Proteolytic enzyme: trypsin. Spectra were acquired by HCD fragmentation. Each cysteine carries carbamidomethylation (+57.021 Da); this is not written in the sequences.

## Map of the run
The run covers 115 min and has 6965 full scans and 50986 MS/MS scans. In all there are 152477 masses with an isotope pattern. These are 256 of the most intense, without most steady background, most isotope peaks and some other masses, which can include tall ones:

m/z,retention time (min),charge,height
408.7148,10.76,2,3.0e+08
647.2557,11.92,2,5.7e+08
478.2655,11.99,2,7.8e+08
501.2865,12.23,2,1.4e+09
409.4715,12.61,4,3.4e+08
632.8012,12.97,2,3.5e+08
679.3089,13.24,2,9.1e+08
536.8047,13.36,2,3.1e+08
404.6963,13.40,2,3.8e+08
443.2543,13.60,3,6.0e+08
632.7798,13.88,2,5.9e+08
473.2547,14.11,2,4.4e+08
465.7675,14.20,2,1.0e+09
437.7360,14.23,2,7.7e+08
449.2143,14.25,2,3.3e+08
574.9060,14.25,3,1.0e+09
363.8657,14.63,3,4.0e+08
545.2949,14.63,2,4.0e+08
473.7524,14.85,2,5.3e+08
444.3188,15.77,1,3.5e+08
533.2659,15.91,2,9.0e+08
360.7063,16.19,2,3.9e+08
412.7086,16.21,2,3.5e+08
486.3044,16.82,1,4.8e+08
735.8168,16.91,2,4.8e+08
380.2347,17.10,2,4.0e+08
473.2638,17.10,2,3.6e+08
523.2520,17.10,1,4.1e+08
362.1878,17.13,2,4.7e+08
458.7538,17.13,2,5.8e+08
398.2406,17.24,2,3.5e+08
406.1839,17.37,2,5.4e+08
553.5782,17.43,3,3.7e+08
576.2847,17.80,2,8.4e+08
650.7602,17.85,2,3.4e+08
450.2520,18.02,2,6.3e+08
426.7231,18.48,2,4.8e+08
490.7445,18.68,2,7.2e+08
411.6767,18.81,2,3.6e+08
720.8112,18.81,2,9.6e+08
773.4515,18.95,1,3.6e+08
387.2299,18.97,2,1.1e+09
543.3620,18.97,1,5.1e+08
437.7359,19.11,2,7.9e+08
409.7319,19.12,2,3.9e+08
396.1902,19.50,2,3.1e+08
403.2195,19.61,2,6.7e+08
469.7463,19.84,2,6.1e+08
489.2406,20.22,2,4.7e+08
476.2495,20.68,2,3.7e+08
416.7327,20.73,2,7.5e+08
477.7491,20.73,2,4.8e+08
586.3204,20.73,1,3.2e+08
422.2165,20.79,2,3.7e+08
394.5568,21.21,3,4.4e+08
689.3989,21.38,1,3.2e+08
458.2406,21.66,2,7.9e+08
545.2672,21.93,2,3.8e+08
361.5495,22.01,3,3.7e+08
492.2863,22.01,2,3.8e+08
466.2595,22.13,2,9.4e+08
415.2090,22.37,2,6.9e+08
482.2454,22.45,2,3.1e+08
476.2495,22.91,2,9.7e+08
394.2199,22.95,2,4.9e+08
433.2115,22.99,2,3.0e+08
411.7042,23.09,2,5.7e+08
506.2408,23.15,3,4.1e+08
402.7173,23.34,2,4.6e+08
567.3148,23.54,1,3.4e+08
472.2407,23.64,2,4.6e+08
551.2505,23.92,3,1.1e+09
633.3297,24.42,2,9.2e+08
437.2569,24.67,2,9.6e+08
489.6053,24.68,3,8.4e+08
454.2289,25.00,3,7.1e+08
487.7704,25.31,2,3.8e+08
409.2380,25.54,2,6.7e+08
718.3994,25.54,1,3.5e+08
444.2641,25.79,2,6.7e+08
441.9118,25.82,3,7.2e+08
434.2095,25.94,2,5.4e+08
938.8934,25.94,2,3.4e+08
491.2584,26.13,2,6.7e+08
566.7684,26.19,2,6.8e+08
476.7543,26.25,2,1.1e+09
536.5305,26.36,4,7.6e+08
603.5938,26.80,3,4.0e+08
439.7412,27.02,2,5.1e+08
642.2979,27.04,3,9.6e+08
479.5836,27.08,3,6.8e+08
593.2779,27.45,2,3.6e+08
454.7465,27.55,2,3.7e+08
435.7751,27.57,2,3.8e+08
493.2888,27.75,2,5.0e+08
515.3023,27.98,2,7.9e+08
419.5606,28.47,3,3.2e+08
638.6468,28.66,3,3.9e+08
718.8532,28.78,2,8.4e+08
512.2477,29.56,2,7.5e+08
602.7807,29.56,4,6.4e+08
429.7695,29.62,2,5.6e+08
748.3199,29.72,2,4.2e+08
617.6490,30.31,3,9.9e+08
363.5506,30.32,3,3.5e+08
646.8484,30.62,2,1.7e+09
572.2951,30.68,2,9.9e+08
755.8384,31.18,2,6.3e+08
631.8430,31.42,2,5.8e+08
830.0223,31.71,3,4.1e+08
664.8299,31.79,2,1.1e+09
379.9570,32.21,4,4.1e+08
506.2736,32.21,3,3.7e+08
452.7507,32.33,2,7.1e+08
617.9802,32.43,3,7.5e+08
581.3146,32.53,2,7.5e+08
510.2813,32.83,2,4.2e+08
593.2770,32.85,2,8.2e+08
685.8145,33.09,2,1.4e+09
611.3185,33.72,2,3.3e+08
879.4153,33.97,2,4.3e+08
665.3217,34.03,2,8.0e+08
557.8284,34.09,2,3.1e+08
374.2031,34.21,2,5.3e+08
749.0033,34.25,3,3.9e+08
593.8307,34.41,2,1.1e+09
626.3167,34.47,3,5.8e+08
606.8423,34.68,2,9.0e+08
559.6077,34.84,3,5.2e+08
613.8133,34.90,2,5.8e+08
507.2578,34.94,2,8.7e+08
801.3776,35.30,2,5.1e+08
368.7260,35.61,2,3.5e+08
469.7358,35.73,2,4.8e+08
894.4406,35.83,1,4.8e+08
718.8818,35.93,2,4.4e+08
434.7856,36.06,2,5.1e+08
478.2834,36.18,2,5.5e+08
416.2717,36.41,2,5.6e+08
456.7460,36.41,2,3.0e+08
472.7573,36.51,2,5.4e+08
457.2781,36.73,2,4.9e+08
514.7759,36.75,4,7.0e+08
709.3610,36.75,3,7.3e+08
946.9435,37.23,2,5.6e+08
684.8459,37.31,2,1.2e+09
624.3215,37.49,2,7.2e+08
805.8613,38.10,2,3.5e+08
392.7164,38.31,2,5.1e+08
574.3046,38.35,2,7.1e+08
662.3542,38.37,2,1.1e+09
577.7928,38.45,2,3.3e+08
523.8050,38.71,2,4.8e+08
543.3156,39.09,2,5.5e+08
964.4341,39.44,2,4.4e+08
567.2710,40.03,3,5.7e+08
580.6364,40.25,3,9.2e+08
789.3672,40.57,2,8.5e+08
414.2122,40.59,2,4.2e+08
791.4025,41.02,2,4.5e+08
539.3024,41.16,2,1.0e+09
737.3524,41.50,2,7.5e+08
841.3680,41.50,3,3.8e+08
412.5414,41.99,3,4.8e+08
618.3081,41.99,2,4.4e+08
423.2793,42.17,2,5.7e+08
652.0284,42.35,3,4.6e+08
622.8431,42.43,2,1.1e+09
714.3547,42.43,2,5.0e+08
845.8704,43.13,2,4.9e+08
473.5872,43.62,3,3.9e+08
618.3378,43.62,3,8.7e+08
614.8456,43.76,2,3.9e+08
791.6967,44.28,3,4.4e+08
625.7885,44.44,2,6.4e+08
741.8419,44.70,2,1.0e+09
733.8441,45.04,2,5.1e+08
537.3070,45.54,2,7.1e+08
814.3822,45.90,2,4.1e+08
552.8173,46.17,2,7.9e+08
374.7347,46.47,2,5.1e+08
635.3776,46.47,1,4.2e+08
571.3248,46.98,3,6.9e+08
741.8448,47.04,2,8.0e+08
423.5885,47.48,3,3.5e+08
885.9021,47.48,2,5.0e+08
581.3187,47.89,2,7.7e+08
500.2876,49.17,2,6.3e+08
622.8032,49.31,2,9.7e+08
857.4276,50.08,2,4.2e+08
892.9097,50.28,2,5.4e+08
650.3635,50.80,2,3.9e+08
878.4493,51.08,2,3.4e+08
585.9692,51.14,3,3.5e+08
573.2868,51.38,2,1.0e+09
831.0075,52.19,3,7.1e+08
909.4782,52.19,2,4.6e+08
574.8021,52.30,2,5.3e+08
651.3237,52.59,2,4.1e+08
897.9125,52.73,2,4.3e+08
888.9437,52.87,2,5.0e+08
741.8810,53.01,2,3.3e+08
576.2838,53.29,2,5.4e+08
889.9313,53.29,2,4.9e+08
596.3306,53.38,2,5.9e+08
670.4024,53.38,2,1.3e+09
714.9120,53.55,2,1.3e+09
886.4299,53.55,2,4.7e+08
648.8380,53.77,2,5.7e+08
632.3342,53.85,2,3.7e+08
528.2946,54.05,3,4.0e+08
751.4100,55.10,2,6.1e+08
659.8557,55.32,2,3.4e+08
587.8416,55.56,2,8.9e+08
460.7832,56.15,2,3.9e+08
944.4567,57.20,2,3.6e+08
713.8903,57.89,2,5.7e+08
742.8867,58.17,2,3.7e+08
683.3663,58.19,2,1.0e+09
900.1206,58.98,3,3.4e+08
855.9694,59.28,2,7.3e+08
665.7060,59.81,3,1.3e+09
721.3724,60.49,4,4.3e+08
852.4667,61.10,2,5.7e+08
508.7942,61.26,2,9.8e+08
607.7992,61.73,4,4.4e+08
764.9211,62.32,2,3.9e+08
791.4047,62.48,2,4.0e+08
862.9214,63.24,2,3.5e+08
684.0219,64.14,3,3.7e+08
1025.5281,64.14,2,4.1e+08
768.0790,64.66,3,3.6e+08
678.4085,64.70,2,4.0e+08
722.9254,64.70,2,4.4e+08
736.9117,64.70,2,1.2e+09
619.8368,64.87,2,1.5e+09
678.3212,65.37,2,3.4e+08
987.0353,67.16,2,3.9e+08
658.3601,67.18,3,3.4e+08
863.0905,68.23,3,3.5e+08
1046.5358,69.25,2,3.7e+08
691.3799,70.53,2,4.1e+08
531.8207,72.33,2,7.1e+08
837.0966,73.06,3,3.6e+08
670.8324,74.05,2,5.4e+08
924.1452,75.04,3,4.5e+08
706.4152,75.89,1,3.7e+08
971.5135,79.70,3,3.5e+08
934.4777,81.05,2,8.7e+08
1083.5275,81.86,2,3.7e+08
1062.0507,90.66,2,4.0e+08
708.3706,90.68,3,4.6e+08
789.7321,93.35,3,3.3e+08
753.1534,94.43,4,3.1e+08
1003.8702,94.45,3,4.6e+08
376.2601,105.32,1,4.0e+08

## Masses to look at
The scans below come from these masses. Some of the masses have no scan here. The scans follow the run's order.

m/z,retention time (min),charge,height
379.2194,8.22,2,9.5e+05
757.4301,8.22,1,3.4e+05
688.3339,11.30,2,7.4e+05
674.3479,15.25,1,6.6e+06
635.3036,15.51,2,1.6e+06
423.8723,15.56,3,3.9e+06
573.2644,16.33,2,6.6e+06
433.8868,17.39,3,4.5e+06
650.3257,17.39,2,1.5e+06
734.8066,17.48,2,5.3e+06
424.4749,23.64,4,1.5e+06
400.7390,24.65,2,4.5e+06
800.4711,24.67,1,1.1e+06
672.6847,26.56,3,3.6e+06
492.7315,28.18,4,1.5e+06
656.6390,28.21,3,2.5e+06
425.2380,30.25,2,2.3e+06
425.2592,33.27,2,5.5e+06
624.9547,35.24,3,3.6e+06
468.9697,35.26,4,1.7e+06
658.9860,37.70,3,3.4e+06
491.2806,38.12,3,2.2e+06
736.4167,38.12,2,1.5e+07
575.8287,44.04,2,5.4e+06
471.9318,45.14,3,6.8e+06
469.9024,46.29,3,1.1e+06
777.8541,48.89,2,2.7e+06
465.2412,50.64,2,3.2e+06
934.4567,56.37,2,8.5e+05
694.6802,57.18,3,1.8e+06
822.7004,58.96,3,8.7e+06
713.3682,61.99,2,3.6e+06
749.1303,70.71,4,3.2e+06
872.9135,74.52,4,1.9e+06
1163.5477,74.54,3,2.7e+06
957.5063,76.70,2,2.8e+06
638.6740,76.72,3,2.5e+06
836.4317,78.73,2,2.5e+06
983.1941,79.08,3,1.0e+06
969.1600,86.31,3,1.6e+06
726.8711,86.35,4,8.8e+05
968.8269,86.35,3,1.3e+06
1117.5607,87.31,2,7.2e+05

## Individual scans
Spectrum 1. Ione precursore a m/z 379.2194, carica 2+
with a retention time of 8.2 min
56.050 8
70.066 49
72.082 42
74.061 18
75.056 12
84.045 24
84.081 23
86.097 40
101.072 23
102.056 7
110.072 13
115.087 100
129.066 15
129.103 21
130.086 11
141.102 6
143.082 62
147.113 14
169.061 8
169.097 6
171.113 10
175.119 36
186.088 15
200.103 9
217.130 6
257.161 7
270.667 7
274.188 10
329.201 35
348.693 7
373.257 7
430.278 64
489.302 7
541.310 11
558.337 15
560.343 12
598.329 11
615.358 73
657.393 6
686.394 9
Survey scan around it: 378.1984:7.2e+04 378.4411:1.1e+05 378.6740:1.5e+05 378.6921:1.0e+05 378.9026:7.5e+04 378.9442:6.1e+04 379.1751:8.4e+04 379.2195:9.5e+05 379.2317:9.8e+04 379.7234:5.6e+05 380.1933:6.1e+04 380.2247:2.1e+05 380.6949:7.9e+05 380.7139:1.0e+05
Labelled peaks:
* 72.082 = imm(V)
* 84.045 = imm(Q-NH3)
* 101.072 = imm(Q)
* 115.087 = a2
* 129.066 = internal AG
* 143.082 = b2
* 175.119 = y1
* 186.088 = internal GQ
* 200.103 = b3
* 257.161 = y2-NH3
* 274.188 = y2
* 373.257 = y3
* 430.278 = y4
* 541.310 = y5-NH3
* 558.337 = y5
* 598.329 = y6-NH3
* 615.358 = y6
* 686.394 = y7
Likeliest peptide: AAGQGVVR
Reliability: 0.99

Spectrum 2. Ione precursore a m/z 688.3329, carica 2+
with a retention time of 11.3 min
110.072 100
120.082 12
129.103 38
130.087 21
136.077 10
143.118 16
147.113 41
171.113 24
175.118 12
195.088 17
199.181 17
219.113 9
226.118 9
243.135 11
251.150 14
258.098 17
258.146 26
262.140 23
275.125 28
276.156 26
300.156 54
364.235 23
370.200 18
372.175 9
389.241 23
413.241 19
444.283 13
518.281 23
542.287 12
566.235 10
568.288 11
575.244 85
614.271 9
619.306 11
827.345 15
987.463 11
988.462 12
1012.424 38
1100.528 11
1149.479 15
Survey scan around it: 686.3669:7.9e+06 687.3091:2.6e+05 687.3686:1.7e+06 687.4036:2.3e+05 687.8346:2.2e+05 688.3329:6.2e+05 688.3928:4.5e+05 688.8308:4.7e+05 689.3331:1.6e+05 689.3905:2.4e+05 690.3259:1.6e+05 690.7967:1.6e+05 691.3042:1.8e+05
Labelled peaks:
* 110.072 = imm(H)
* 129.103 = y1-H2O
* 130.087 = y1-NH3
* 136.077 = imm(Y)
* 147.113 = y1
* 195.088 = internal HG
* 199.181 = a2
* 251.150 = internal IH
* 262.140 = y2
* 364.235 = b3
* 566.235 = y10-H2O++
* 575.244 = y10++
* 827.345 = y7
* 1012.424 = y9
* 1149.479 = y10
Likeliest peptide: IIHGQGYSEEDK
Reliability: 0.75
Also possible: anything else [0.25]

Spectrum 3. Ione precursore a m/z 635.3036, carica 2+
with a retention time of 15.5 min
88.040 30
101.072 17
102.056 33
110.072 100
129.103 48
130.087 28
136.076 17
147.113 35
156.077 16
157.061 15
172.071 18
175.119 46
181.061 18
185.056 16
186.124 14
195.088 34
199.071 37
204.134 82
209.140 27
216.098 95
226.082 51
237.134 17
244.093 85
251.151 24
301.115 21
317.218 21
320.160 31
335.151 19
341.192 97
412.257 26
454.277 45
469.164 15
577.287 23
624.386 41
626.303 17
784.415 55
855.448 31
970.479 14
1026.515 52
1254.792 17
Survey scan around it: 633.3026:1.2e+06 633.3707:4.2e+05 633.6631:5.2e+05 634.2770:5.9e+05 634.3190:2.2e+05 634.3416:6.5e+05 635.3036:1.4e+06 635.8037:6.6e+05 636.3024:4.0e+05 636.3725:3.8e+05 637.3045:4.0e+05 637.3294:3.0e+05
Labelled peaks:
* 102.056 = imm(E)
* 110.072 = imm(H)
* 129.103 = y1-H2O
* 130.087 = y1-NH3
* 147.113 = y1
* 172.071 = internal GN
* 186.124 = y2-H2O
* 195.088 = internal HG
* 204.134 = y2
* 216.098 = a2
* 226.082 = b2-H2O
* 244.093 = b2
* 251.151 = internal LH
* 301.115 = b3
* 341.192 = y3
* 454.277 = y4
* 469.164 = b5-NH3
* 624.386 = y6
* 626.303 = p-H2O++
* 784.415 = y7
* 855.448 = y8
* 1026.515 = y10
Likeliest peptide: NEGNACGILHGK
Reliability: 0.99

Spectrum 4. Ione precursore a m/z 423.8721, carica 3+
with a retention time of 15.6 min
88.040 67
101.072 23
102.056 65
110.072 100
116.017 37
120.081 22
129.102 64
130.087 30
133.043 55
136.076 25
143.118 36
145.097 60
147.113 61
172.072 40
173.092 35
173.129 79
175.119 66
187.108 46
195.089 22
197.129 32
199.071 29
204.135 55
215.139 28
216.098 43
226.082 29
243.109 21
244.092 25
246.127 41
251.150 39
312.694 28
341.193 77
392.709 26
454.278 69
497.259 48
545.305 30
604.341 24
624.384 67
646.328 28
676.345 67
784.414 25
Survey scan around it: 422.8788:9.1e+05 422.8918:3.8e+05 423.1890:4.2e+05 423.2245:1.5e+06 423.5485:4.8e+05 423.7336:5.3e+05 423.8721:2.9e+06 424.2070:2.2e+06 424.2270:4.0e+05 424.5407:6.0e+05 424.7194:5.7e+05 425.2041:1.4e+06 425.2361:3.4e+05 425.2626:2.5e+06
Same neutral mass as scan 3, in a different charge state and at about the same time. Recurring here: scan 3's b2, y1, y2, y3, y4, y6 and y7.
Labelled peaks:
* 102.056 = imm(E)
* 110.072 = imm(H)
* 129.102 = y1-H2O
* 130.087 = y1-NH3
* 133.043 = imm(C(cam))
* 147.113 = y1
* 187.108 = y2-NH3
* 204.135 = y2
* 216.098 = a2
* 226.082 = b2-H2O
* 243.109 = internal GNA
* 244.092 = b2
* 312.694 = y6++
* 341.193 = y3
* 392.709 = y7++
* 454.278 = y4
* 624.384 = y6
* 784.414 = y7
Likeliest peptide: NEGNACGILHGK
Reliability: 0.99

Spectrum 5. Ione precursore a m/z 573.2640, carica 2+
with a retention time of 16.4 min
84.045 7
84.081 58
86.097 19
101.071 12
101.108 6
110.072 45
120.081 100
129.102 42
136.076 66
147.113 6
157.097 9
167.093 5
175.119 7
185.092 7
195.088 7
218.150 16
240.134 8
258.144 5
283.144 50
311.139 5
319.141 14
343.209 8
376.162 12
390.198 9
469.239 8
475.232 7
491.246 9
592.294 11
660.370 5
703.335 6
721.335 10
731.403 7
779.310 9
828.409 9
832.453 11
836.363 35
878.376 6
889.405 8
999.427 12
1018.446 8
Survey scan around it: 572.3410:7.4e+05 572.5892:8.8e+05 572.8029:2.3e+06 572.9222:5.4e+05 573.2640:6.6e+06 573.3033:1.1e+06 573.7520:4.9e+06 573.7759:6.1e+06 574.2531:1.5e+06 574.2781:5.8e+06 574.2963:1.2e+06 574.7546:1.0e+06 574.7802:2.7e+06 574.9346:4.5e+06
Labelled peaks:
* 84.045 = imm(Q-NH3)
* 84.081 = imm(K-NH3)
* 101.071 = a1
* 101.108 = imm(K)
* 129.102 = y1-H2O
* 147.113 = y1
* 218.150 = y2
* 283.144 = b3
* 390.198 = y4
* 999.427 = b12
Likeliest peptide: QPGSGGANSGDAK
Reliability: 0.90

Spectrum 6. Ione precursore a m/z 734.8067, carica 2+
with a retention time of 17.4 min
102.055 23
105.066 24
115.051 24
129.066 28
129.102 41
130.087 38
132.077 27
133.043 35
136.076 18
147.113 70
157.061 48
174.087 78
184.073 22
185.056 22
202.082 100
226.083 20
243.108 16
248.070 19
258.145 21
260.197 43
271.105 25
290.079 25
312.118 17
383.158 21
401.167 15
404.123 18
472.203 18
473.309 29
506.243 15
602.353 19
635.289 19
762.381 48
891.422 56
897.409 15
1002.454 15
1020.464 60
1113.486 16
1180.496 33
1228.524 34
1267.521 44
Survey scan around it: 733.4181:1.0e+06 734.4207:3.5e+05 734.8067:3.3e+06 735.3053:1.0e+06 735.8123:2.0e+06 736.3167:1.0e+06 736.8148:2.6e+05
Labelled peaks:
* 102.055 = imm(E)
* 129.102 = y1-H2O
* 130.087 = y1-NH3
* 133.043 = imm(C(cam))
* 147.113 = y1
* 174.087 = a2
* 184.073 = b2-H2O
* 185.056 = b2-NH3
* 202.082 = b2
* 248.070 = internal SC
* 260.197 = y2
* 271.105 = b3-H2O
* 290.079 = internal CE
* 404.123 = internal CEN
* 473.309 = y4
* 602.353 = y5
* 762.381 = y6
* 891.422 = y7
* 1002.454 = y8-H2O
* 1020.464 = y8
* 1180.496 = y9
* 1267.521 = y10
Likeliest peptide: NSSCEECENVIK
Reliability: 0.99

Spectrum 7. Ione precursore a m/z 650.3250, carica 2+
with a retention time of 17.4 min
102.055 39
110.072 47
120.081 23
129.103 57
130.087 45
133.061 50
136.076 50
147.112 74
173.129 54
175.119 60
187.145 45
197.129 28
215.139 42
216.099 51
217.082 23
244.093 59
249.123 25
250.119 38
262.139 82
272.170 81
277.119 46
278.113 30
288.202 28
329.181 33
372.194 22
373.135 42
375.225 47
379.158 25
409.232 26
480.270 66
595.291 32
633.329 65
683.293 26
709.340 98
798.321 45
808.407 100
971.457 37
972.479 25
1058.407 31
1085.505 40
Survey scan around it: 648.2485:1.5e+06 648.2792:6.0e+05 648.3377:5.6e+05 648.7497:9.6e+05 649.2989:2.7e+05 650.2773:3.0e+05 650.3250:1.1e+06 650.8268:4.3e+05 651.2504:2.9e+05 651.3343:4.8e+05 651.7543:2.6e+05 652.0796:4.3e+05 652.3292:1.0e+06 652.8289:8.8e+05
Labelled peaks:
* 110.072 = imm(H)
* 136.076 = imm(Y)
* 175.119 = y1
* 187.145 = a2
* 197.129 = b2-H2O
* 215.139 = b2
* 216.099 = internal TN
* 250.119 = internal NY-CO
* 272.170 = y2
* 278.113 = internal NY
* 329.181 = b3
* 409.232 = y3
* 480.270 = y4
* 595.291 = y5
* 709.340 = y6
* 808.407 = y7
* 971.457 = y8
* 1085.505 = y9
Likeliest peptide: ITNYVNDAHPR
Reliability: 0.99

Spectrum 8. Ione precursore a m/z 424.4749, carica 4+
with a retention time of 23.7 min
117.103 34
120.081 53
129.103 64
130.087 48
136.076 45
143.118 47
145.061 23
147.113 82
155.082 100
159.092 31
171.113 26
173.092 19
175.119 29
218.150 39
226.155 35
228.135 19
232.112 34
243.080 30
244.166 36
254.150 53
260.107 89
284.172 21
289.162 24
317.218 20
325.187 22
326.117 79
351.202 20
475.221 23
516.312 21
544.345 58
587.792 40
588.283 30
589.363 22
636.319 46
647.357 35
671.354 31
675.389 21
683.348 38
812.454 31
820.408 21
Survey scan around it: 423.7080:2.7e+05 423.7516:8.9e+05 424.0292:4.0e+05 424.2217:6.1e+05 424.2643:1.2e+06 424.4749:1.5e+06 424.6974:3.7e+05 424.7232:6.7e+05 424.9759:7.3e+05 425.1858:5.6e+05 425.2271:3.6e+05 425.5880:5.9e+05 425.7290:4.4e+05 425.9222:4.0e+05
Labelled peaks:
* 129.103 = y1-H2O
* 130.087 = y1-NH3
* 143.118 = a2
* 147.113 = y1
* 159.092 = imm(W)
* 171.113 = b2
* 254.150 = internal PGV
* 284.172 = y2
* 325.187 = b4
* 351.202 = internal PGVP
* 587.792 = y10++
* 636.319 = y11++
* 683.348 = y6
* 820.408 = y7
Likeliest peptide: VAPGVPPAWHAEAQHK
Reliability: 0.99

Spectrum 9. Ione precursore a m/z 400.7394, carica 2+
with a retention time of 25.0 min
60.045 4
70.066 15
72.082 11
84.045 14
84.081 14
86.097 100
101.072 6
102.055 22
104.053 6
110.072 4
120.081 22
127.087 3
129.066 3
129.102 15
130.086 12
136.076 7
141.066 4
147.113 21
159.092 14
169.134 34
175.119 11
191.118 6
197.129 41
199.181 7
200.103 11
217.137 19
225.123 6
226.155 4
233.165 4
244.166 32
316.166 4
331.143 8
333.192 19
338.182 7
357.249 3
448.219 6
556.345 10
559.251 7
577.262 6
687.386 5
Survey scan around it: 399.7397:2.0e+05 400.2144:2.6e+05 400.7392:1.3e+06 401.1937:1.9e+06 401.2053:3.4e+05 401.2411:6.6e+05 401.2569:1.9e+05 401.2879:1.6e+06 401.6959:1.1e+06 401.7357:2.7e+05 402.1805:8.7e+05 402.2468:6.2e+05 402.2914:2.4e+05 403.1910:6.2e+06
Labelled peaks:
* 70.066 = imm(P)
* 84.045 = imm(Q-NH3)
* 84.081 = imm(K-NH3)
* 86.097 = imm(L/I)
* 101.072 = imm(Q)
* 104.053 = imm(M)
* 129.102 = y1-H2O
* 130.086 = y1-NH3
* 147.113 = y1
* 200.103 = internal AQ
* 217.137 = a2
* 226.155 = y2-H2O
* 244.166 = y2
* 316.166 = b3
* 331.143 = internal MAQ
* 357.249 = y3
* 556.345 = y5
* 687.386 = y6
Likeliest peptide: LMAQIPK
Reliability: 0.99

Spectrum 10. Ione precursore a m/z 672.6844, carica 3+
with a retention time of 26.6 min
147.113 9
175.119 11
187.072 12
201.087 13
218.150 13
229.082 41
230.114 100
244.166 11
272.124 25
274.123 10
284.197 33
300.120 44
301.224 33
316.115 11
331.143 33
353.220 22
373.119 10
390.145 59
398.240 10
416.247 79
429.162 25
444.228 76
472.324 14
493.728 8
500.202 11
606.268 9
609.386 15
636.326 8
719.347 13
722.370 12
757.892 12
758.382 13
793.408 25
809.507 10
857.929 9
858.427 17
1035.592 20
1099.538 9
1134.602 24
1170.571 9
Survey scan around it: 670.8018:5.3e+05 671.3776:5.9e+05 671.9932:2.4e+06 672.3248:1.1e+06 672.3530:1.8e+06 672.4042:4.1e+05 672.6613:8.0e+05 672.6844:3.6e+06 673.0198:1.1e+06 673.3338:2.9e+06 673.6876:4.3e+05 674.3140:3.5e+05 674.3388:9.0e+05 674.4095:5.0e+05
Labelled peaks: no ion series assigned
Likeliest peptide: unknown

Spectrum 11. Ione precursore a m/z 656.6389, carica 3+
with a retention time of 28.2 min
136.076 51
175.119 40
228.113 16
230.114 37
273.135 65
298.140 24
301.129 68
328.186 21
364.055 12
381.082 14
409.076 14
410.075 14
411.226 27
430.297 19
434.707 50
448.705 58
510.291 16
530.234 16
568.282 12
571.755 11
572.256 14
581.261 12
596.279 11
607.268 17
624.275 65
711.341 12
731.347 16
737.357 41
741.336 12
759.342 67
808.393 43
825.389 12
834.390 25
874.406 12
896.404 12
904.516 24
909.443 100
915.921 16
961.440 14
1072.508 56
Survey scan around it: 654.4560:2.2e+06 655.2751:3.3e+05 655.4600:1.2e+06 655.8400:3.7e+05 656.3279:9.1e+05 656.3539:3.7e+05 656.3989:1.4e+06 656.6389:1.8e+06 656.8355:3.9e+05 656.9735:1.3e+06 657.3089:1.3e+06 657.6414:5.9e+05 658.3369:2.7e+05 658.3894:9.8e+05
Labelled peaks:
* 136.076 = imm(Y)
* 175.119 = y1
* 273.135 = a2
* 301.129 = b2
* 448.705 = b9++
* 530.234 = b10++
* 571.755 = b11-H2O++
* 572.256 = b11-H2O++ 13C
* 596.279 = y10-H2O++
* 607.268 = b12-H2O++
* 624.275 = y5
* 731.347 = a8
* 737.357 = y6
* 741.336 = b8-H2O
* 759.342 = b8
* 808.393 = y7
* 825.389 = y16-H2O++
* 834.390 = y16++
* 896.404 = b9
* 909.443 = y8
* 915.921 = y17++
* 1072.508 = y9
Likeliest peptide: HYGSLSGGHYTAIGYNDR
Reliability: 0.99

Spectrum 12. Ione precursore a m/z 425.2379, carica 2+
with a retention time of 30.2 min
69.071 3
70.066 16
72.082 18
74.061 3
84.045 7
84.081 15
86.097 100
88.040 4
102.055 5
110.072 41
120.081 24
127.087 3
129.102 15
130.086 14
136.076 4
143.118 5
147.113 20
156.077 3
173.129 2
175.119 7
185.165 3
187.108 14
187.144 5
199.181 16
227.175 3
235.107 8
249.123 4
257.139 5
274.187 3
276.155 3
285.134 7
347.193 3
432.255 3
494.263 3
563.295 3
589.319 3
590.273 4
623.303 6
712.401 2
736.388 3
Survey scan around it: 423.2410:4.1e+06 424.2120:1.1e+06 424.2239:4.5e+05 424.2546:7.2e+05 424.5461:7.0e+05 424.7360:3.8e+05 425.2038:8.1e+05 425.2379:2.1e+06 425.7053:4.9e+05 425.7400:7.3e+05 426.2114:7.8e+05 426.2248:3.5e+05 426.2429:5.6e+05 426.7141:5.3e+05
Labelled peaks:
* 84.045 = imm(E-H2O)
* 84.081 = imm(K-NH3)
* 86.097 = imm(L/I)
* 102.055 = imm(E)
* 120.081 = imm(F)
* 129.102 = y1-H2O
* 130.086 = y1-NH3
* 147.113 = y1
* 199.181 = a2
* 227.175 = b2
* 276.155 = y2
* 347.193 = y3
* 494.263 = y4
* 623.303 = y5
* 736.388 = y6
Likeliest peptide: LIEFAEK
Reliability: 0.90
Also possible: HFTFGIK [0.05]

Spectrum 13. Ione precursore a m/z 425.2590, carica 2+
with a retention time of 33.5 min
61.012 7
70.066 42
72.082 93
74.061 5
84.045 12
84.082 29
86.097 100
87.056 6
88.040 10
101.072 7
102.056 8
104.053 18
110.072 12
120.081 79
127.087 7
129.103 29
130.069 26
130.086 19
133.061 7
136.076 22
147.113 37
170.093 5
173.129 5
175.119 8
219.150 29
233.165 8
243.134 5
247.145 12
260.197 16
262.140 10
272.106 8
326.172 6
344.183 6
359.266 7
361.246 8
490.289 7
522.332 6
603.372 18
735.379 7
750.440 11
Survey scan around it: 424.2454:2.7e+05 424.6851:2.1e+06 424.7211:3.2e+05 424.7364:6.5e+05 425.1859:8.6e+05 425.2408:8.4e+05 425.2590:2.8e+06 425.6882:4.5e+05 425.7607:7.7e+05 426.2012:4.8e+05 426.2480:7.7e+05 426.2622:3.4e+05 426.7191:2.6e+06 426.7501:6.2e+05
Labelled peaks:
* 72.082 = imm(V)
* 74.061 = imm(T)
* 84.045 = imm(E-H2O)
* 84.082 = imm(K-NH3)
* 86.097 = imm(L/I)
* 102.056 = imm(E)
* 120.081 = imm(F)
* 129.103 = y1-H2O
* 130.086 = y1-NH3
* 147.113 = y1
* 219.150 = a2
* 243.134 = internal IE
* 247.145 = b2
* 260.197 = y2
* 326.172 = internal IET-H2O
* 344.183 = internal IET
* 361.246 = y3
* 490.289 = y4
* 603.372 = y5
* 750.440 = y6
Likeliest peptide: VFIETIK
Reliability: 0.99

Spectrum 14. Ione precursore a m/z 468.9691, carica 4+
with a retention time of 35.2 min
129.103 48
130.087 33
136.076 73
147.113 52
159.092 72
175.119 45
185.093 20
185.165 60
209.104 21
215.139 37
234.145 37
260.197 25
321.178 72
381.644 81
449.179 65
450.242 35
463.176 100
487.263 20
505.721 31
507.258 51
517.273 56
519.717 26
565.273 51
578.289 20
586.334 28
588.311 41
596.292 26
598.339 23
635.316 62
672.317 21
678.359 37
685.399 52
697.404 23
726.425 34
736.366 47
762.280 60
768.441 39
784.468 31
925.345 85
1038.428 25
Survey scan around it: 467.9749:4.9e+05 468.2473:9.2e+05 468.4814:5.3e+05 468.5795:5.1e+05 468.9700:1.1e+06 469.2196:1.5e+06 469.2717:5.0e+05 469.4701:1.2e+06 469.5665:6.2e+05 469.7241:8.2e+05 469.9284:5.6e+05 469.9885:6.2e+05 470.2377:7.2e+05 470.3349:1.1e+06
Labelled peaks:
* 129.103 = y1-H2O
* 130.087 = y1-NH3
* 136.076 = imm(Y)
* 147.113 = y1
* 159.092 = imm(W)
* 209.104 = internal HA
* 234.145 = y2
* 321.178 = y3
* 381.644 = b7++
* 463.176 = b8++
* 507.258 = y4
* 519.717 = b9++
* 578.289 = y5
* 635.316 = y6
* 736.366 = y7
* 762.280 = b7
* 925.345 = b8
* 1038.428 = b9
Likeliest peptide: GDHEHADYIVTGAWSSK
Reliability: 0.99

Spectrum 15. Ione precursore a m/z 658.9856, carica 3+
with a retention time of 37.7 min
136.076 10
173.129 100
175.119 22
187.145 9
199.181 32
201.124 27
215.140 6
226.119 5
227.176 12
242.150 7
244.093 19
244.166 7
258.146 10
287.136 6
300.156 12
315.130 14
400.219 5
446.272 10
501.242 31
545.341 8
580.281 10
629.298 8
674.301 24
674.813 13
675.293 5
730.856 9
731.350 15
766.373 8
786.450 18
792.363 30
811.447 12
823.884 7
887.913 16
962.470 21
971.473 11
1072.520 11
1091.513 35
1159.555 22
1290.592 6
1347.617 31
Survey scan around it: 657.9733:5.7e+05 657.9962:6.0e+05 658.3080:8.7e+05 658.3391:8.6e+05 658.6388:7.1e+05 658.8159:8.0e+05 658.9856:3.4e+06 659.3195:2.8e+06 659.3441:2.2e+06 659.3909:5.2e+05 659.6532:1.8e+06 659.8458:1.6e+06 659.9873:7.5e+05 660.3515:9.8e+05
Labelled peaks:
* 173.129 = a2
* 175.119 = y1
* 201.124 = b2
* 242.150 = internal ALG
* 244.093 = internal GAD
* 258.146 = b3
* 300.156 = internal DAL
* 315.130 = internal GADA
* 446.272 = y4
* 545.341 = y5
* 580.281 = y10++
* 730.856 = y13++
* 766.373 = y14++
* 811.447 = y7
* 823.884 = y15++
* 887.913 = y17++
* 971.473 = y8
* 1072.520 = y9
* 1159.555 = y10
* 1290.592 = y11
* 1347.617 = y12
Likeliest peptide: TVGADALGMSTCHEVTVAR
Reliability: 0.99

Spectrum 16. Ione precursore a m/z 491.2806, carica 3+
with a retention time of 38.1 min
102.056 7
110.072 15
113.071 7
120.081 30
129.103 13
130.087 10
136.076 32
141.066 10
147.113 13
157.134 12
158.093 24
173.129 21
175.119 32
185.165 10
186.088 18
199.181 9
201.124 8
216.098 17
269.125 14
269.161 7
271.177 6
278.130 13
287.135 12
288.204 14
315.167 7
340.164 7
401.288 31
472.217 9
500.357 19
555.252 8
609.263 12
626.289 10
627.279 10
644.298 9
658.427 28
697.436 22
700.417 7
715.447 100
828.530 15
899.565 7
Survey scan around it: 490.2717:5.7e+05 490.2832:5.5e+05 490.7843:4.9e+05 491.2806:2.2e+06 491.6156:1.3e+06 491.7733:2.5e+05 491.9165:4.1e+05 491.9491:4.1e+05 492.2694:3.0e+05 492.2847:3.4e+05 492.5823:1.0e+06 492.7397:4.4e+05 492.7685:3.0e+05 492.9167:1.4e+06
Labelled peaks:
* 158.093 = a2
* 173.129 = internal TV-CO
* 175.119 = y1
* 186.088 = b2
* 201.124 = internal TV
* 216.098 = internal TN
* 269.125 = b3-H2O
* 271.177 = y2-NH3
* 287.135 = b3
* 288.204 = y2
* 315.167 = internal GGTV
* 401.288 = y3
* 472.217 = b5
* 500.357 = y4
* 555.252 = b6-H2O
* 626.289 = b7-H2O
* 627.279 = b7-NH3
* 644.298 = b7
* 658.427 = y6
* 697.436 = y7-H2O
* 715.447 = y7
* 828.530 = y8
* 899.565 = y9
Likeliest peptide: NATNATAIGGTVIIR
Reliability: 0.99

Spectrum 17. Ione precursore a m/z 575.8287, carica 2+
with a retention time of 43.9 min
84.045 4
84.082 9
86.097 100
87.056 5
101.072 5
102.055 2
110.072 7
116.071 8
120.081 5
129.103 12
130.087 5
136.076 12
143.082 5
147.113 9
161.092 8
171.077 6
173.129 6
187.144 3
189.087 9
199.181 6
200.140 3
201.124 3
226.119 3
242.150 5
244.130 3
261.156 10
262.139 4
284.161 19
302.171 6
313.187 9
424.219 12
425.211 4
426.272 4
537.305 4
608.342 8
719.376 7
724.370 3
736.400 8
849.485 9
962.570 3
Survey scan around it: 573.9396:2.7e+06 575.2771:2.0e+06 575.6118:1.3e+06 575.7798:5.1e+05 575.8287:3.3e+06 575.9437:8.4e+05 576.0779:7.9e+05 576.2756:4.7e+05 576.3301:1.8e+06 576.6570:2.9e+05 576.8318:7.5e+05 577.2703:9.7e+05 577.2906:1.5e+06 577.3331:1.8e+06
Labelled peaks:
* 84.045 = imm(Q-NH3)
* 84.082 = imm(K-NH3)
* 86.097 = imm(L/I)
* 87.056 = imm(N)
* 101.072 = imm(Q)
* 129.103 = y1-H2O
* 130.087 = y1-NH3
* 136.076 = imm(Y)
* 147.113 = y1
* 161.092 = a2
* 171.077 = b2-H2O
* 189.087 = b2
* 242.150 = internal IQ
* 244.130 = y2-NH3
* 261.156 = y2
* 284.161 = b3-H2O
* 302.171 = b3
* 313.187 = internal IQA
* 424.219 = y3
* 426.272 = internal IIQA
* 537.305 = y4
* 608.342 = y5
* 719.376 = y6-NH3
* 736.400 = y6
* 849.485 = y7
* 962.570 = y8
Likeliest peptide: STIIQAIYNK
Reliability: 0.99

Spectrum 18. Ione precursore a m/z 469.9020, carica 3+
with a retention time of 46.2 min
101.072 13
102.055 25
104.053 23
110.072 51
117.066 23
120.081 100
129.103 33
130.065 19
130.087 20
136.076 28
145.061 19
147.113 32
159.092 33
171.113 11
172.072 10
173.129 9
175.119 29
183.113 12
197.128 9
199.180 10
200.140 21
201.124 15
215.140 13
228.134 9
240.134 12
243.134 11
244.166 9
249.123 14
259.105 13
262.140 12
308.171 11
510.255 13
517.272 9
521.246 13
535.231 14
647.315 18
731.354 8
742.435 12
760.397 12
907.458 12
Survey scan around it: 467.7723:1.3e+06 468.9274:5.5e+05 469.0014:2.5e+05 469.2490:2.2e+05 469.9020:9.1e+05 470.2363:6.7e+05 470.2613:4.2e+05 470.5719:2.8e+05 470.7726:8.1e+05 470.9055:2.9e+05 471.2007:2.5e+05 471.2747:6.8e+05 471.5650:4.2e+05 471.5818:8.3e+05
Labelled peaks:
* 102.055 = imm(E)
* 110.072 = imm(H)
* 117.066 = a2
* 120.081 = imm(F)
* 129.103 = y1-H2O
* 130.087 = y1-NH3
* 145.061 = b2
* 147.113 = y1
* 172.072 = internal GN
* 200.140 = internal NL-CO
* 215.140 = internal LE-CO
* 228.134 = internal NL
* 243.134 = internal LE
* 249.123 = internal TF
* 259.105 = b3
* 262.140 = y2
* 510.255 = y4
* 647.315 = y5
* 760.397 = y6
* 907.458 = y7
Likeliest peptide: SGNLEFIHTFDK
Reliability: 0.99

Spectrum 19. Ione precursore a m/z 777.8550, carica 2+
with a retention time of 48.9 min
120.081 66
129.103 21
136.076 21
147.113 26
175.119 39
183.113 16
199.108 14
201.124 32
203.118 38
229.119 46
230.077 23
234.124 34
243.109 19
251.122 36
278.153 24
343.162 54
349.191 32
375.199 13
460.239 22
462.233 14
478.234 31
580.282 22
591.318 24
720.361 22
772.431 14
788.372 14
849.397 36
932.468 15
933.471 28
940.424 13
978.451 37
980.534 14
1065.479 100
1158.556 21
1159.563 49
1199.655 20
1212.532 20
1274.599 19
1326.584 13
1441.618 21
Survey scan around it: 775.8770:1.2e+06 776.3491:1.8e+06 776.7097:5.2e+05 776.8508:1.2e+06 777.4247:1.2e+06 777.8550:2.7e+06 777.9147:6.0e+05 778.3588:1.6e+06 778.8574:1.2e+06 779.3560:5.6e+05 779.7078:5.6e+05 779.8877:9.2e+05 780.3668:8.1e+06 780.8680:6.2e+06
Labelled peaks:
* 120.081 = imm(F)
* 129.103 = y1-H2O
* 147.113 = y1
* 201.124 = a2
* 229.119 = b2
* 230.077 = internal DN
* 278.153 = y2
* 343.162 = b3
* 349.191 = y3
* 478.234 = y4
* 591.318 = y5
* 720.361 = y6
* 849.397 = y7
* 978.451 = y8
* 1065.479 = y9
* 1326.584 = y11
* 1441.618 = y12
Likeliest peptide: IDNFSEEELEAMK
Reliability: 0.99

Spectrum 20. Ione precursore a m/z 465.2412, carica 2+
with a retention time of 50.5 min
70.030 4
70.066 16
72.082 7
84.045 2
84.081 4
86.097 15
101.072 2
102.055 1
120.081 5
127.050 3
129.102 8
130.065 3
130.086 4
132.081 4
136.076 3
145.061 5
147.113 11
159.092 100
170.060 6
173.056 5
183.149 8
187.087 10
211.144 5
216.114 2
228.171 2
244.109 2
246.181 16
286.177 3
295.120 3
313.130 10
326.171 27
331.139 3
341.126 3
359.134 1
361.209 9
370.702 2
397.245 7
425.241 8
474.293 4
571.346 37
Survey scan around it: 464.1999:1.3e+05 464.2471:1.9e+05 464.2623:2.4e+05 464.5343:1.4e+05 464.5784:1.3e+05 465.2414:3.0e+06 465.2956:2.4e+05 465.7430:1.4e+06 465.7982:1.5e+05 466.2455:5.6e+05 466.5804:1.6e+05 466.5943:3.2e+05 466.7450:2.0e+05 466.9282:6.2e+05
Labelled peaks:
* 70.066 = imm(P)
* 72.082 = imm(V)
* 84.081 = imm(K-NH3)
* 86.097 = imm(L/I)
* 129.102 = y1-H2O
* 130.086 = y1-NH3
* 145.061 = a2
* 147.113 = y1
* 159.092 = imm(W)
* 173.056 = b2
* 183.149 = internal PL-CO
* 211.144 = internal PL
* 216.114 = internal GW-CO
* 228.171 = y2-H2O
* 244.109 = internal GW
* 246.181 = y2
* 286.177 = y5++
* 326.171 = internal PLD
* 331.139 = a3
* 341.126 = b3-H2O
* 359.134 = b3
* 361.209 = y3
* 370.702 = y6-NH3++
* 425.241 = internal PLDV
* 474.293 = y4
* 571.346 = y5
Likeliest peptide: N[+0.9840]GWPLDVK
Reliability: 0.98

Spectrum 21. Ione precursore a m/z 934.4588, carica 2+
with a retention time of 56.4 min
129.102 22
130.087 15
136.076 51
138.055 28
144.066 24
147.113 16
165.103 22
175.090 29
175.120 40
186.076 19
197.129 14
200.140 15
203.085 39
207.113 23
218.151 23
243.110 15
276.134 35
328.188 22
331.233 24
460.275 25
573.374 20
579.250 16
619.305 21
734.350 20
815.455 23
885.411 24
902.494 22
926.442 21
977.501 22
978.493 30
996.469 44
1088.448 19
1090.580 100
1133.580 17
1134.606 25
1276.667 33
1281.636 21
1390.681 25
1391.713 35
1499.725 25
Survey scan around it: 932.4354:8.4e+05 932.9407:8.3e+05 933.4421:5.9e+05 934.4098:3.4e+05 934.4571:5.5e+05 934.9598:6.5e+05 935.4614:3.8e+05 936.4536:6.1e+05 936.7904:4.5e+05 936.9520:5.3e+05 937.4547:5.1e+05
Labelled peaks:
* 129.102 = y1-H2O
* 130.087 = y1-NH3
* 147.113 = y1
* 175.090 = a2
* 200.140 = y2-H2O
* 203.085 = b2
* 218.151 = y2
* 331.233 = y3
* 460.275 = y4
* 815.455 = y7
* 902.494 = y8
* 1090.580 = y10
* 1276.667 = y11
* 1390.681 = y12
Likeliest peptide: AMFQNWSTSNQLELAK
Reliability: 0.99

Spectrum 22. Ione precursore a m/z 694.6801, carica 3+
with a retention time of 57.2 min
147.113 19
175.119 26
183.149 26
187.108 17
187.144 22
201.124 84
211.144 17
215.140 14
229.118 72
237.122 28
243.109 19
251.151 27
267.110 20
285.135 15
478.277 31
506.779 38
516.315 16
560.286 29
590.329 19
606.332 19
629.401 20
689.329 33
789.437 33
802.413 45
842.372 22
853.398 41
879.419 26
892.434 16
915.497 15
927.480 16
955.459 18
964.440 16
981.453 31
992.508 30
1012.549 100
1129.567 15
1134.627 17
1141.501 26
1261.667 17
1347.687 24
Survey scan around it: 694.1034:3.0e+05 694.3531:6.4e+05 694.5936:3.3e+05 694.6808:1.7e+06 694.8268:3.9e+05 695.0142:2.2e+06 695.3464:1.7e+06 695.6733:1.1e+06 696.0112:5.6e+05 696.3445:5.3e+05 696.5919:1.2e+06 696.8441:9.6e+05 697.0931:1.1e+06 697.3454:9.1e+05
Labelled peaks:
* 147.113 = y1
* 183.149 = internal PI-CO
* 201.124 = a2
* 211.144 = internal PI
* 229.118 = b2
* 243.109 = internal NQ
* 267.110 = internal EH
* 285.135 = internal HF
* 506.779 = y8++
* 560.286 = y4
* 590.329 = internal PIIEH
* 689.329 = y5
* 802.413 = y6
* 915.497 = y7
* 1012.549 = y8
* 1347.687 = y11
Likeliest peptide: VETYNQSTFPIIEHFEK
Reliability: 0.99

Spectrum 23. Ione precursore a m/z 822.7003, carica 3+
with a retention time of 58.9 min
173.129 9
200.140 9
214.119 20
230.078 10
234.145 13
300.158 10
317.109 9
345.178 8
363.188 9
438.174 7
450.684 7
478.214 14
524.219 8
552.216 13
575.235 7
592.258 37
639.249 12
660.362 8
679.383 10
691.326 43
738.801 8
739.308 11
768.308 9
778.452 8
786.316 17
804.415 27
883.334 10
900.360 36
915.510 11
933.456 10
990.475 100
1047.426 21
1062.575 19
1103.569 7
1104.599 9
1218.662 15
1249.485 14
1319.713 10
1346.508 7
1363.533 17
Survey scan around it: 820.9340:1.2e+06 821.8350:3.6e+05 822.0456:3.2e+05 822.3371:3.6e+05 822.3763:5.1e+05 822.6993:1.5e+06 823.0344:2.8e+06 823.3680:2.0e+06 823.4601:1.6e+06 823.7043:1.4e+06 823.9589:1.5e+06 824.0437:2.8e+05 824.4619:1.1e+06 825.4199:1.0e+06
Labelled peaks:
* 230.078 = internal DN
* 234.145 = y2
* 300.158 = internal IGE
* 317.109 = internal SDN
* 345.178 = y3-H2O
* 363.188 = y3
* 438.174 = b4
* 450.684 = b8++
* 478.214 = y4
* 524.219 = b9++
* 552.216 = b5
* 575.235 = y5-NH3
* 592.258 = y5
* 639.249 = b6
* 691.326 = y6
* 768.308 = b7-H2O
* 786.316 = b7
* 804.415 = y7
* 883.334 = b8-NH3
* 900.360 = b8
* 933.456 = y8
* 990.475 = y9
* 1047.426 = b9
* 1103.569 = y10
* 1249.485 = b11
* 1346.508 = b12-NH3
* 1363.533 = b12
Likeliest peptide: NADHNSFNFSDNIGEIVNDESK
Reliability: 0.99
Probable second peptide in the scan: VNLTGVFHVSQAFVK (2+, m/z 823.46): b2 214.119, y6 679.383, y7 778.452, y8 915.510, y9 1062.575, y11 1218.662, y12 1319.713

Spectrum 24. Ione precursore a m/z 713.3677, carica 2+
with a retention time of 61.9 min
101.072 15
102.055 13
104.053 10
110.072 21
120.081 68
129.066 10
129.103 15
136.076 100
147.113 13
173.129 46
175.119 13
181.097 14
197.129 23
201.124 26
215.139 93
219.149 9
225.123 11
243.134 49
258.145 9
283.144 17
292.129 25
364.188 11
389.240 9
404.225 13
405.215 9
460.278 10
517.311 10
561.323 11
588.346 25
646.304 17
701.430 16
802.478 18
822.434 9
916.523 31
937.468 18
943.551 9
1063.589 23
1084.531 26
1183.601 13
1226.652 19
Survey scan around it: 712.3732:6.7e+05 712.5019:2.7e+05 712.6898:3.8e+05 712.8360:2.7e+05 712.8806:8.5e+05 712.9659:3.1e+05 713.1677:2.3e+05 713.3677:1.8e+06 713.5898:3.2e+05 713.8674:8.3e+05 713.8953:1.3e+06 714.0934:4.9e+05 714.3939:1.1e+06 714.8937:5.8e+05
Labelled peaks:
* 102.055 = a1
* 120.081 = imm(F)
* 129.103 = y1-H2O
* 147.113 = y1
* 215.139 = a2
* 225.123 = b2-H2O
* 243.134 = b2
* 258.145 = y2-H2O
* 389.240 = y3
* 460.278 = y4
* 561.323 = y5
* 822.434 = y7
* 937.468 = y8
* 1084.531 = y9
* 1183.601 = y10
Likeliest peptide: EIVFDNFTALEK
Reliability: 0.99
Probable second peptide in the scan: SIYFNTLALAGTR (2+, m/z 713.89): y1 175.119, b2 201.124, b3 364.188, y4 404.225, y5 517.311, y6 588.346, y7 701.430, y8 802.478, y9 916.523, y10 1063.589, y11 1226.652

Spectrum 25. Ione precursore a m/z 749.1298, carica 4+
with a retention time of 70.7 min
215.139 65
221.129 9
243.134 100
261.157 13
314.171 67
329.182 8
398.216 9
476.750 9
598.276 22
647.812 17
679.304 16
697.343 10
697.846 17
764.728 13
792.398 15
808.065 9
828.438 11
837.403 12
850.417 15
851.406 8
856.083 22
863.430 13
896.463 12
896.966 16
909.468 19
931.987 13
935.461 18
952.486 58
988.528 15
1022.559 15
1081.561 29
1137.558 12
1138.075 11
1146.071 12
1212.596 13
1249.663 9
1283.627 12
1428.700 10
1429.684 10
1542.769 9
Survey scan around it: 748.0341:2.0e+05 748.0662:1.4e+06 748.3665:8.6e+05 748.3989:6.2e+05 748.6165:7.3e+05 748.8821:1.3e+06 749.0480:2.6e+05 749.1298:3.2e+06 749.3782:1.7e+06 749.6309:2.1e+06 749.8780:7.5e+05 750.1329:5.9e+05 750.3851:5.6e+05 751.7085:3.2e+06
Labelled peaks:
* 215.139 = a2
* 243.134 = b2
* 261.157 = y2
* 314.171 = b3
* 329.182 = internal TLN
* 398.216 = y3
* 476.750 = y8++
* 808.065 = y21+++
* 856.083 = y23+++
* 896.463 = y15++
* 896.966 = y15++ 13C
* 931.987 = y16++
* 935.461 = y8-NH3
* 952.486 = y8
* 988.528 = y17++
* 1081.561 = y19++
* 1137.558 = y20-NH3++
* 1146.071 = y20++
* 1283.627 = y23++
* 1428.700 = y12
Likeliest peptide: LEALGSMEGELAHLLSTCKPETLNHNK via the M+1 peak
Reliability: 0.99

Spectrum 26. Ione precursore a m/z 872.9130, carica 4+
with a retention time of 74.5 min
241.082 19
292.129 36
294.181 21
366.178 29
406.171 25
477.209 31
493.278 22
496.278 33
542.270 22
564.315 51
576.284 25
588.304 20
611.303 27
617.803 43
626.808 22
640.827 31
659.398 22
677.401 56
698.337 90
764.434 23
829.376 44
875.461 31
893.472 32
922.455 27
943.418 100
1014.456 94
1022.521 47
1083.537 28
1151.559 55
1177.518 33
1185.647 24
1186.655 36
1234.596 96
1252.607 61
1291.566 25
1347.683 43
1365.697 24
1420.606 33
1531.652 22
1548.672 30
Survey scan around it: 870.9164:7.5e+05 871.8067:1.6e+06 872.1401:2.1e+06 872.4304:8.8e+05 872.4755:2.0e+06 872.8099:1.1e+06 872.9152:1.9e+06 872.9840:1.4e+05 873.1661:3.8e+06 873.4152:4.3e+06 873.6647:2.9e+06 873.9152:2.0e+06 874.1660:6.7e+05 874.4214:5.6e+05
Labelled peaks:
* 292.129 = internal YQ
* 294.181 = y2
* 406.171 = internal YQN
* 477.209 = internal YQNA
* 493.278 = b4
* 496.278 = y4
* 564.315 = b5
* 576.284 = b10++
* 611.303 = y5
* 617.803 = b11-H2O++
* 626.808 = b11++
* 677.401 = b6
* 698.337 = y6
* 764.434 = b7
* 829.376 = y7
* 875.461 = b8-H2O
* 893.472 = b8
* 943.418 = y8
* 1014.456 = y9
* 1022.521 = b9
* 1151.559 = b10
* 1177.518 = y10
* 1234.596 = b11-H2O
* 1252.607 = b11
* 1291.566 = y11
* 1347.683 = b12-H2O
* 1365.697 = b12
* 1420.606 = y12
* 1531.652 = y13-NH3
* 1548.672 = y13
Likeliest peptide: EIIHAISEEETIYQNAVQENYANMSDTTFK
Reliability: 0.99

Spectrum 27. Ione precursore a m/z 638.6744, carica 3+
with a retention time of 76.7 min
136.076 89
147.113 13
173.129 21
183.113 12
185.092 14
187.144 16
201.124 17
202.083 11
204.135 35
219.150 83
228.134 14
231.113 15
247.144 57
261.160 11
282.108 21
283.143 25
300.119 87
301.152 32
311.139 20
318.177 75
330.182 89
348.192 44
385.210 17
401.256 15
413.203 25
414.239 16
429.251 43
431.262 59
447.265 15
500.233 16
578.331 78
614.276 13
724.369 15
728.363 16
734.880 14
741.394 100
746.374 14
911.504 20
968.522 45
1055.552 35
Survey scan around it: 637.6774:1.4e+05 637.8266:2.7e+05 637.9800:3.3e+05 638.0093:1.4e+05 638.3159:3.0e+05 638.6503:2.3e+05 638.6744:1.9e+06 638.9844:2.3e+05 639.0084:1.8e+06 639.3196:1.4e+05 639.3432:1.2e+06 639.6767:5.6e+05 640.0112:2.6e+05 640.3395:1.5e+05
Labelled peaks:
* 136.076 = imm(Y)
* 147.113 = y1
* 173.129 = internal TV-CO
* 183.113 = internal TV-H2O
* 185.092 = internal PS
* 201.124 = internal TV
* 202.083 = internal SGG
* 204.135 = y2
* 219.150 = a2
* 228.134 = internal LN
* 247.144 = b2
* 261.160 = internal FL
* 282.108 = internal PSD-H2O
* 283.143 = internal YF-CO
* 300.119 = internal PSD
* 301.152 = y3-NH3
* 311.139 = internal YF
* 318.177 = y3
* 330.182 = b3-H2O
* 348.192 = b3
* 385.210 = internal TVPS
* 413.203 = internal PSDL
* 414.239 = y4-NH3
* 429.251 = b4-H2O
* 431.262 = y4
* 447.265 = b4
* 500.233 = internal PSDLS
* 578.331 = y5
* 724.369 = y6-NH3
* 728.363 = b7-H2O
* 741.394 = y6
* 746.374 = b7
* 911.504 = y8
* 968.522 = y9
* 1055.552 = y10
Likeliest peptide: VFTVPSDLSGGLYFLNGK
Reliability: 0.99

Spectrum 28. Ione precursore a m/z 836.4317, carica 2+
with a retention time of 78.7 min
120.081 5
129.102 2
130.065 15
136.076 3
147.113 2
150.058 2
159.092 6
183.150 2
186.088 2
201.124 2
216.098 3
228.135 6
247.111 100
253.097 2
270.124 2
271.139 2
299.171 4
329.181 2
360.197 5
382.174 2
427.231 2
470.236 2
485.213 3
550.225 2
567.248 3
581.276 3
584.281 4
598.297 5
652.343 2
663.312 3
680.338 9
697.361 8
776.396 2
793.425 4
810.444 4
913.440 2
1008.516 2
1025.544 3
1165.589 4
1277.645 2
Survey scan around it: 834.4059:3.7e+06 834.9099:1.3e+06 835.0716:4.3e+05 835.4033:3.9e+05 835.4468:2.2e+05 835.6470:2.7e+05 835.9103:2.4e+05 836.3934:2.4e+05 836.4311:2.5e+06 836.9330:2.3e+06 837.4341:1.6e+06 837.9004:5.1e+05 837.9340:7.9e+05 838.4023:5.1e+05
Labelled peaks:
* 150.058 = y1
* 159.092 = imm(W)
* 186.088 = internal NA
* 201.124 = internal LS
* 216.098 = internal SQ
* 228.135 = b2
* 247.111 = y2
* 271.139 = internal GNV
* 299.171 = b3
* 329.181 = internal LSQ
* 360.197 = y3
* 427.231 = b4
* 581.276 = b6-NH3
* 598.297 = b6
* 680.338 = b7-NH3
* 697.361 = b7
* 793.425 = b8-NH3
* 810.444 = b8
* 1008.516 = b10-NH3
* 1025.544 = b10
Likeliest peptide: INAQGNVLSQWTLPM
Reliability: 0.99

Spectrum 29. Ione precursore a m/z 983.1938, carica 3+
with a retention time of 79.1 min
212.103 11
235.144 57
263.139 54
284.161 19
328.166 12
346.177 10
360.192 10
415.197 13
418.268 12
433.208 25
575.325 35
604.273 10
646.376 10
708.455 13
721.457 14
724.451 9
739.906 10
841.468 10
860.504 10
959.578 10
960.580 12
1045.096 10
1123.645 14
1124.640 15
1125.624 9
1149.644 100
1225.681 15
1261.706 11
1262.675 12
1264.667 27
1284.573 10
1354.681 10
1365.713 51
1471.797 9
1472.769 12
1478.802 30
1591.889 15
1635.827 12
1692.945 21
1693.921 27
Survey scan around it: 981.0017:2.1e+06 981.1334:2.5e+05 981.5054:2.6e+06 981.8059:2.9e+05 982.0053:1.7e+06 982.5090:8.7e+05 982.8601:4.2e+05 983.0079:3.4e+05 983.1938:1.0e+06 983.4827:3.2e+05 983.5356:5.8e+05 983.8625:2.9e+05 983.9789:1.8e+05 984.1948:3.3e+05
Labelled peaks:
* 235.144 = a2
* 263.139 = b2
* 284.161 = internal SPV
* 328.166 = internal PTF-H2O
* 346.177 = internal PTF
* 433.208 = internal PTFS
* 575.325 = y10++
* 708.455 = y6
* 739.906 = y13++
* 1045.096 = y19++
* 1149.644 = y10
* 1264.667 = y11
* 1365.713 = y12
* 1478.802 = y13
* 1591.889 = y14
* 1692.945 = y15
Likeliest peptide: VYYPTFSPVSITLITDPTNEHALLVR via the M+1 peak
Reliability: 0.90

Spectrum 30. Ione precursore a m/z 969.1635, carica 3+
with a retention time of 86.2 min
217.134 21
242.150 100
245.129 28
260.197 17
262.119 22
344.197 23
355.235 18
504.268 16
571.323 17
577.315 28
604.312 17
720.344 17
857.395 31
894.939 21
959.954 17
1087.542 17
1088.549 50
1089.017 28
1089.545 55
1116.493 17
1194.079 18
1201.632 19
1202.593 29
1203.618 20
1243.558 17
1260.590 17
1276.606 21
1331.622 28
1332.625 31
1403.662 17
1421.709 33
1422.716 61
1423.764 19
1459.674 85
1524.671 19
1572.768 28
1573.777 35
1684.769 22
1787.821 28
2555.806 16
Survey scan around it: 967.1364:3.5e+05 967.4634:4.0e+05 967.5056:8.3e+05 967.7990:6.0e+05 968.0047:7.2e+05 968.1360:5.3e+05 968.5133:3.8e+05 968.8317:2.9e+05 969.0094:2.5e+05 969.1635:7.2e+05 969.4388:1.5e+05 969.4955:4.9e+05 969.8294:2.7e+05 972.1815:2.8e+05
Labelled peaks:
* 242.150 = b3
* 260.197 = y2
* 355.235 = b4
* 504.268 = y4
* 720.344 = y6
* 857.395 = y7
* 959.954 = y17++
* 1243.558 = y10-NH3
* 1260.590 = y10
* 1331.622 = y11
* 1332.625 = y11 13C
* 1459.674 = y13
* 1572.768 = y14
* 1573.777 = y14 13C
Likeliest peptide: AAVLFNIGSLMSQIGAAQQFHTDDEIK via the M+1 peak
Reliability: 0.80
Also possible: anything else [0.20]

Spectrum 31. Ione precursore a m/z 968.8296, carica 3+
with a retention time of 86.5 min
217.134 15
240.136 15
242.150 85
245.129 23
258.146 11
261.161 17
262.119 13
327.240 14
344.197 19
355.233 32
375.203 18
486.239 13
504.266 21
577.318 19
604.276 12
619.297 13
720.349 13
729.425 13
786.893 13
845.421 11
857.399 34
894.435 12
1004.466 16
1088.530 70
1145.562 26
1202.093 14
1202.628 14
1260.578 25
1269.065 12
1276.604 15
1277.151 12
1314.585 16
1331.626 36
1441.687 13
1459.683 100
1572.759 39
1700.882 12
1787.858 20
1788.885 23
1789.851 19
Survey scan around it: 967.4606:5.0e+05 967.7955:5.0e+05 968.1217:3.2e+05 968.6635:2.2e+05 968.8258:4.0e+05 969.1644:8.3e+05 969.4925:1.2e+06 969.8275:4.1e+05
Labelled peaks:
* 240.136 = internal IGS-H2O
* 242.150 = b3
* 258.146 = internal IGS
* 261.161 = internal LF
* 262.119 = internal FN
* 327.240 = a4
* 355.233 = b4
* 375.203 = internal LFN
* 504.266 = y4
* 619.297 = y5
* 720.349 = y6
* 729.425 = b7
* 786.893 = y14++
* 857.399 = y7
* 894.435 = y16++
* 1004.466 = y8
* 1088.530 = y20++
* 1202.093 = y22++
* 1260.578 = y10
* 1314.585 = y11-NH3
* 1331.626 = y11
* 1441.687 = y13-H2O
* 1459.683 = y13
* 1572.759 = y14
* 1787.858 = y16
Likeliest peptide: AAVLFNIGSLMSQIGAAQQFHTDDEIK
Reliability: 0.99

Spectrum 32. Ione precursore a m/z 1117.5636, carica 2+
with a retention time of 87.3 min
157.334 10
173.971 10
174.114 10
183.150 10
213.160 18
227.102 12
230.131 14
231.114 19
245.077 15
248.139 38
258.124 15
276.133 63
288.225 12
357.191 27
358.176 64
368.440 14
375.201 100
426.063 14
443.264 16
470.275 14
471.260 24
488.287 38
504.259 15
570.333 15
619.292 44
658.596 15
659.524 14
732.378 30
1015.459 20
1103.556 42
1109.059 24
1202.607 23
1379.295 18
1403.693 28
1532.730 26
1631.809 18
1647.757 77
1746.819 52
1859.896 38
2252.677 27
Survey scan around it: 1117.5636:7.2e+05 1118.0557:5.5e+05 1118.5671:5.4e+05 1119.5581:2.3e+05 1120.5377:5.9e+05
Labelled peaks:
* 213.160 = internal VL
* 245.077 = internal DE
* 248.139 = a2
* 258.124 = b2-H2O
* 276.133 = b2
* 357.191 = b3-H2O
* 358.176 = b3-NH3
* 375.201 = b3
* 470.275 = b4-H2O
* 471.260 = b4-NH3
* 488.287 = b4
* 504.259 = y4
* 570.333 = b5-NH3
* 619.292 = y5
* 732.378 = y6
* 1015.459 = b9-NH3
* 1103.556 = y9
* 1109.059 = p-NH3++
* 1202.607 = y10
* 1403.693 = y12
* 1532.730 = y13
* 1647.757 = y14
* 1746.819 = y15
* 1859.896 = b16
Likeliest peptide: QFVLVDESNVEELIDEVEK
Reliability: 0.99

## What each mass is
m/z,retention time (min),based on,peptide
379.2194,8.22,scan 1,AAGQGVVR
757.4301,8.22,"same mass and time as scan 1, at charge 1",AAGQGVVR
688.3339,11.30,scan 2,IIHGQGYSEEDK (uncertain)
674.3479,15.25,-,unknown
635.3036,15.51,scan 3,NEGNACGILHGK
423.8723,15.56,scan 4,NEGNACGILHGK
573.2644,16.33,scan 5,QPGSGGANSGDAK
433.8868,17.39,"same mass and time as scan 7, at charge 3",ITNYVNDAHPR
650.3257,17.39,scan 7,ITNYVNDAHPR
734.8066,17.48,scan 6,NSSCEECENVIK
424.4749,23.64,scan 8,VAPGVPPAWHAEAQHK
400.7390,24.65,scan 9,LMAQIPK
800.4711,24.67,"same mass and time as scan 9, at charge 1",LMAQIPK
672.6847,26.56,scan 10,unknown
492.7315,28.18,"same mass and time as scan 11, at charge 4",HYGSLSGGHYTAIGYNDR
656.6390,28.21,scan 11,HYGSLSGGHYTAIGYNDR
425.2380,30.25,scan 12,LIEFAEK
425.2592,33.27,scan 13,VFIETIK
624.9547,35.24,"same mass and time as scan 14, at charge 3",GDHEHADYIVTGAWSSK
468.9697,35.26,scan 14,GDHEHADYIVTGAWSSK
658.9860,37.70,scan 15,TVGADALGMSTCHEVTVAR
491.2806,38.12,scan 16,NATNATAIGGTVIIR
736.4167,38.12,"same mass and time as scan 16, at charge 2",NATNATAIGGTVIIR
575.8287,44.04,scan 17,STIIQAIYNK
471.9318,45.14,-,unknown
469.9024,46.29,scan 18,SGNLEFIHTFDK
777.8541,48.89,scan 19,IDNFSEEELEAMK
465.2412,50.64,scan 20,N[+0.9840]GWPLDVK
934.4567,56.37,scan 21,AMFQNWSTSNQLELAK
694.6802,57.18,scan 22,VETYNQSTFPIIEHFEK
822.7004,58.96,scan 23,NADHNSFNFSDNIGEIVNDESK
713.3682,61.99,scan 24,EIVFDNFTALEK
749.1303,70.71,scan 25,LEALGSMEGELAHLLSTCKPETLNHNK via the M+1 peak
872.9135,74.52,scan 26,EIIHAISEEETIYQNAVQENYANMSDTTFK
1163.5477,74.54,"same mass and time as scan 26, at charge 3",EIIHAISEEETIYQNAVQENYANMSDTTFK
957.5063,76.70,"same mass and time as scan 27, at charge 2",VFTVPSDLSGGLYFLNGK
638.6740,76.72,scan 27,VFTVPSDLSGGLYFLNGK
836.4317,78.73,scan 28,INAQGNVLSQWTLPM
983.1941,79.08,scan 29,VYYPTFSPVSITLITDPTNEHALLVR via the M+1 peak
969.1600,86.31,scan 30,AAVLFNIGSLMSQIGAAQQFHTDDEIK via the M+1 peak (uncertain)
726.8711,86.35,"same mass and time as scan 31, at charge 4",AAVLFNIGSLMSQIGAAQQFHTDDEIK
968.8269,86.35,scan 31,AAVLFNIGSLMSQIGAAQQFHTDDEIK
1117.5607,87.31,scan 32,QFVLVDESNVEELIDEVEK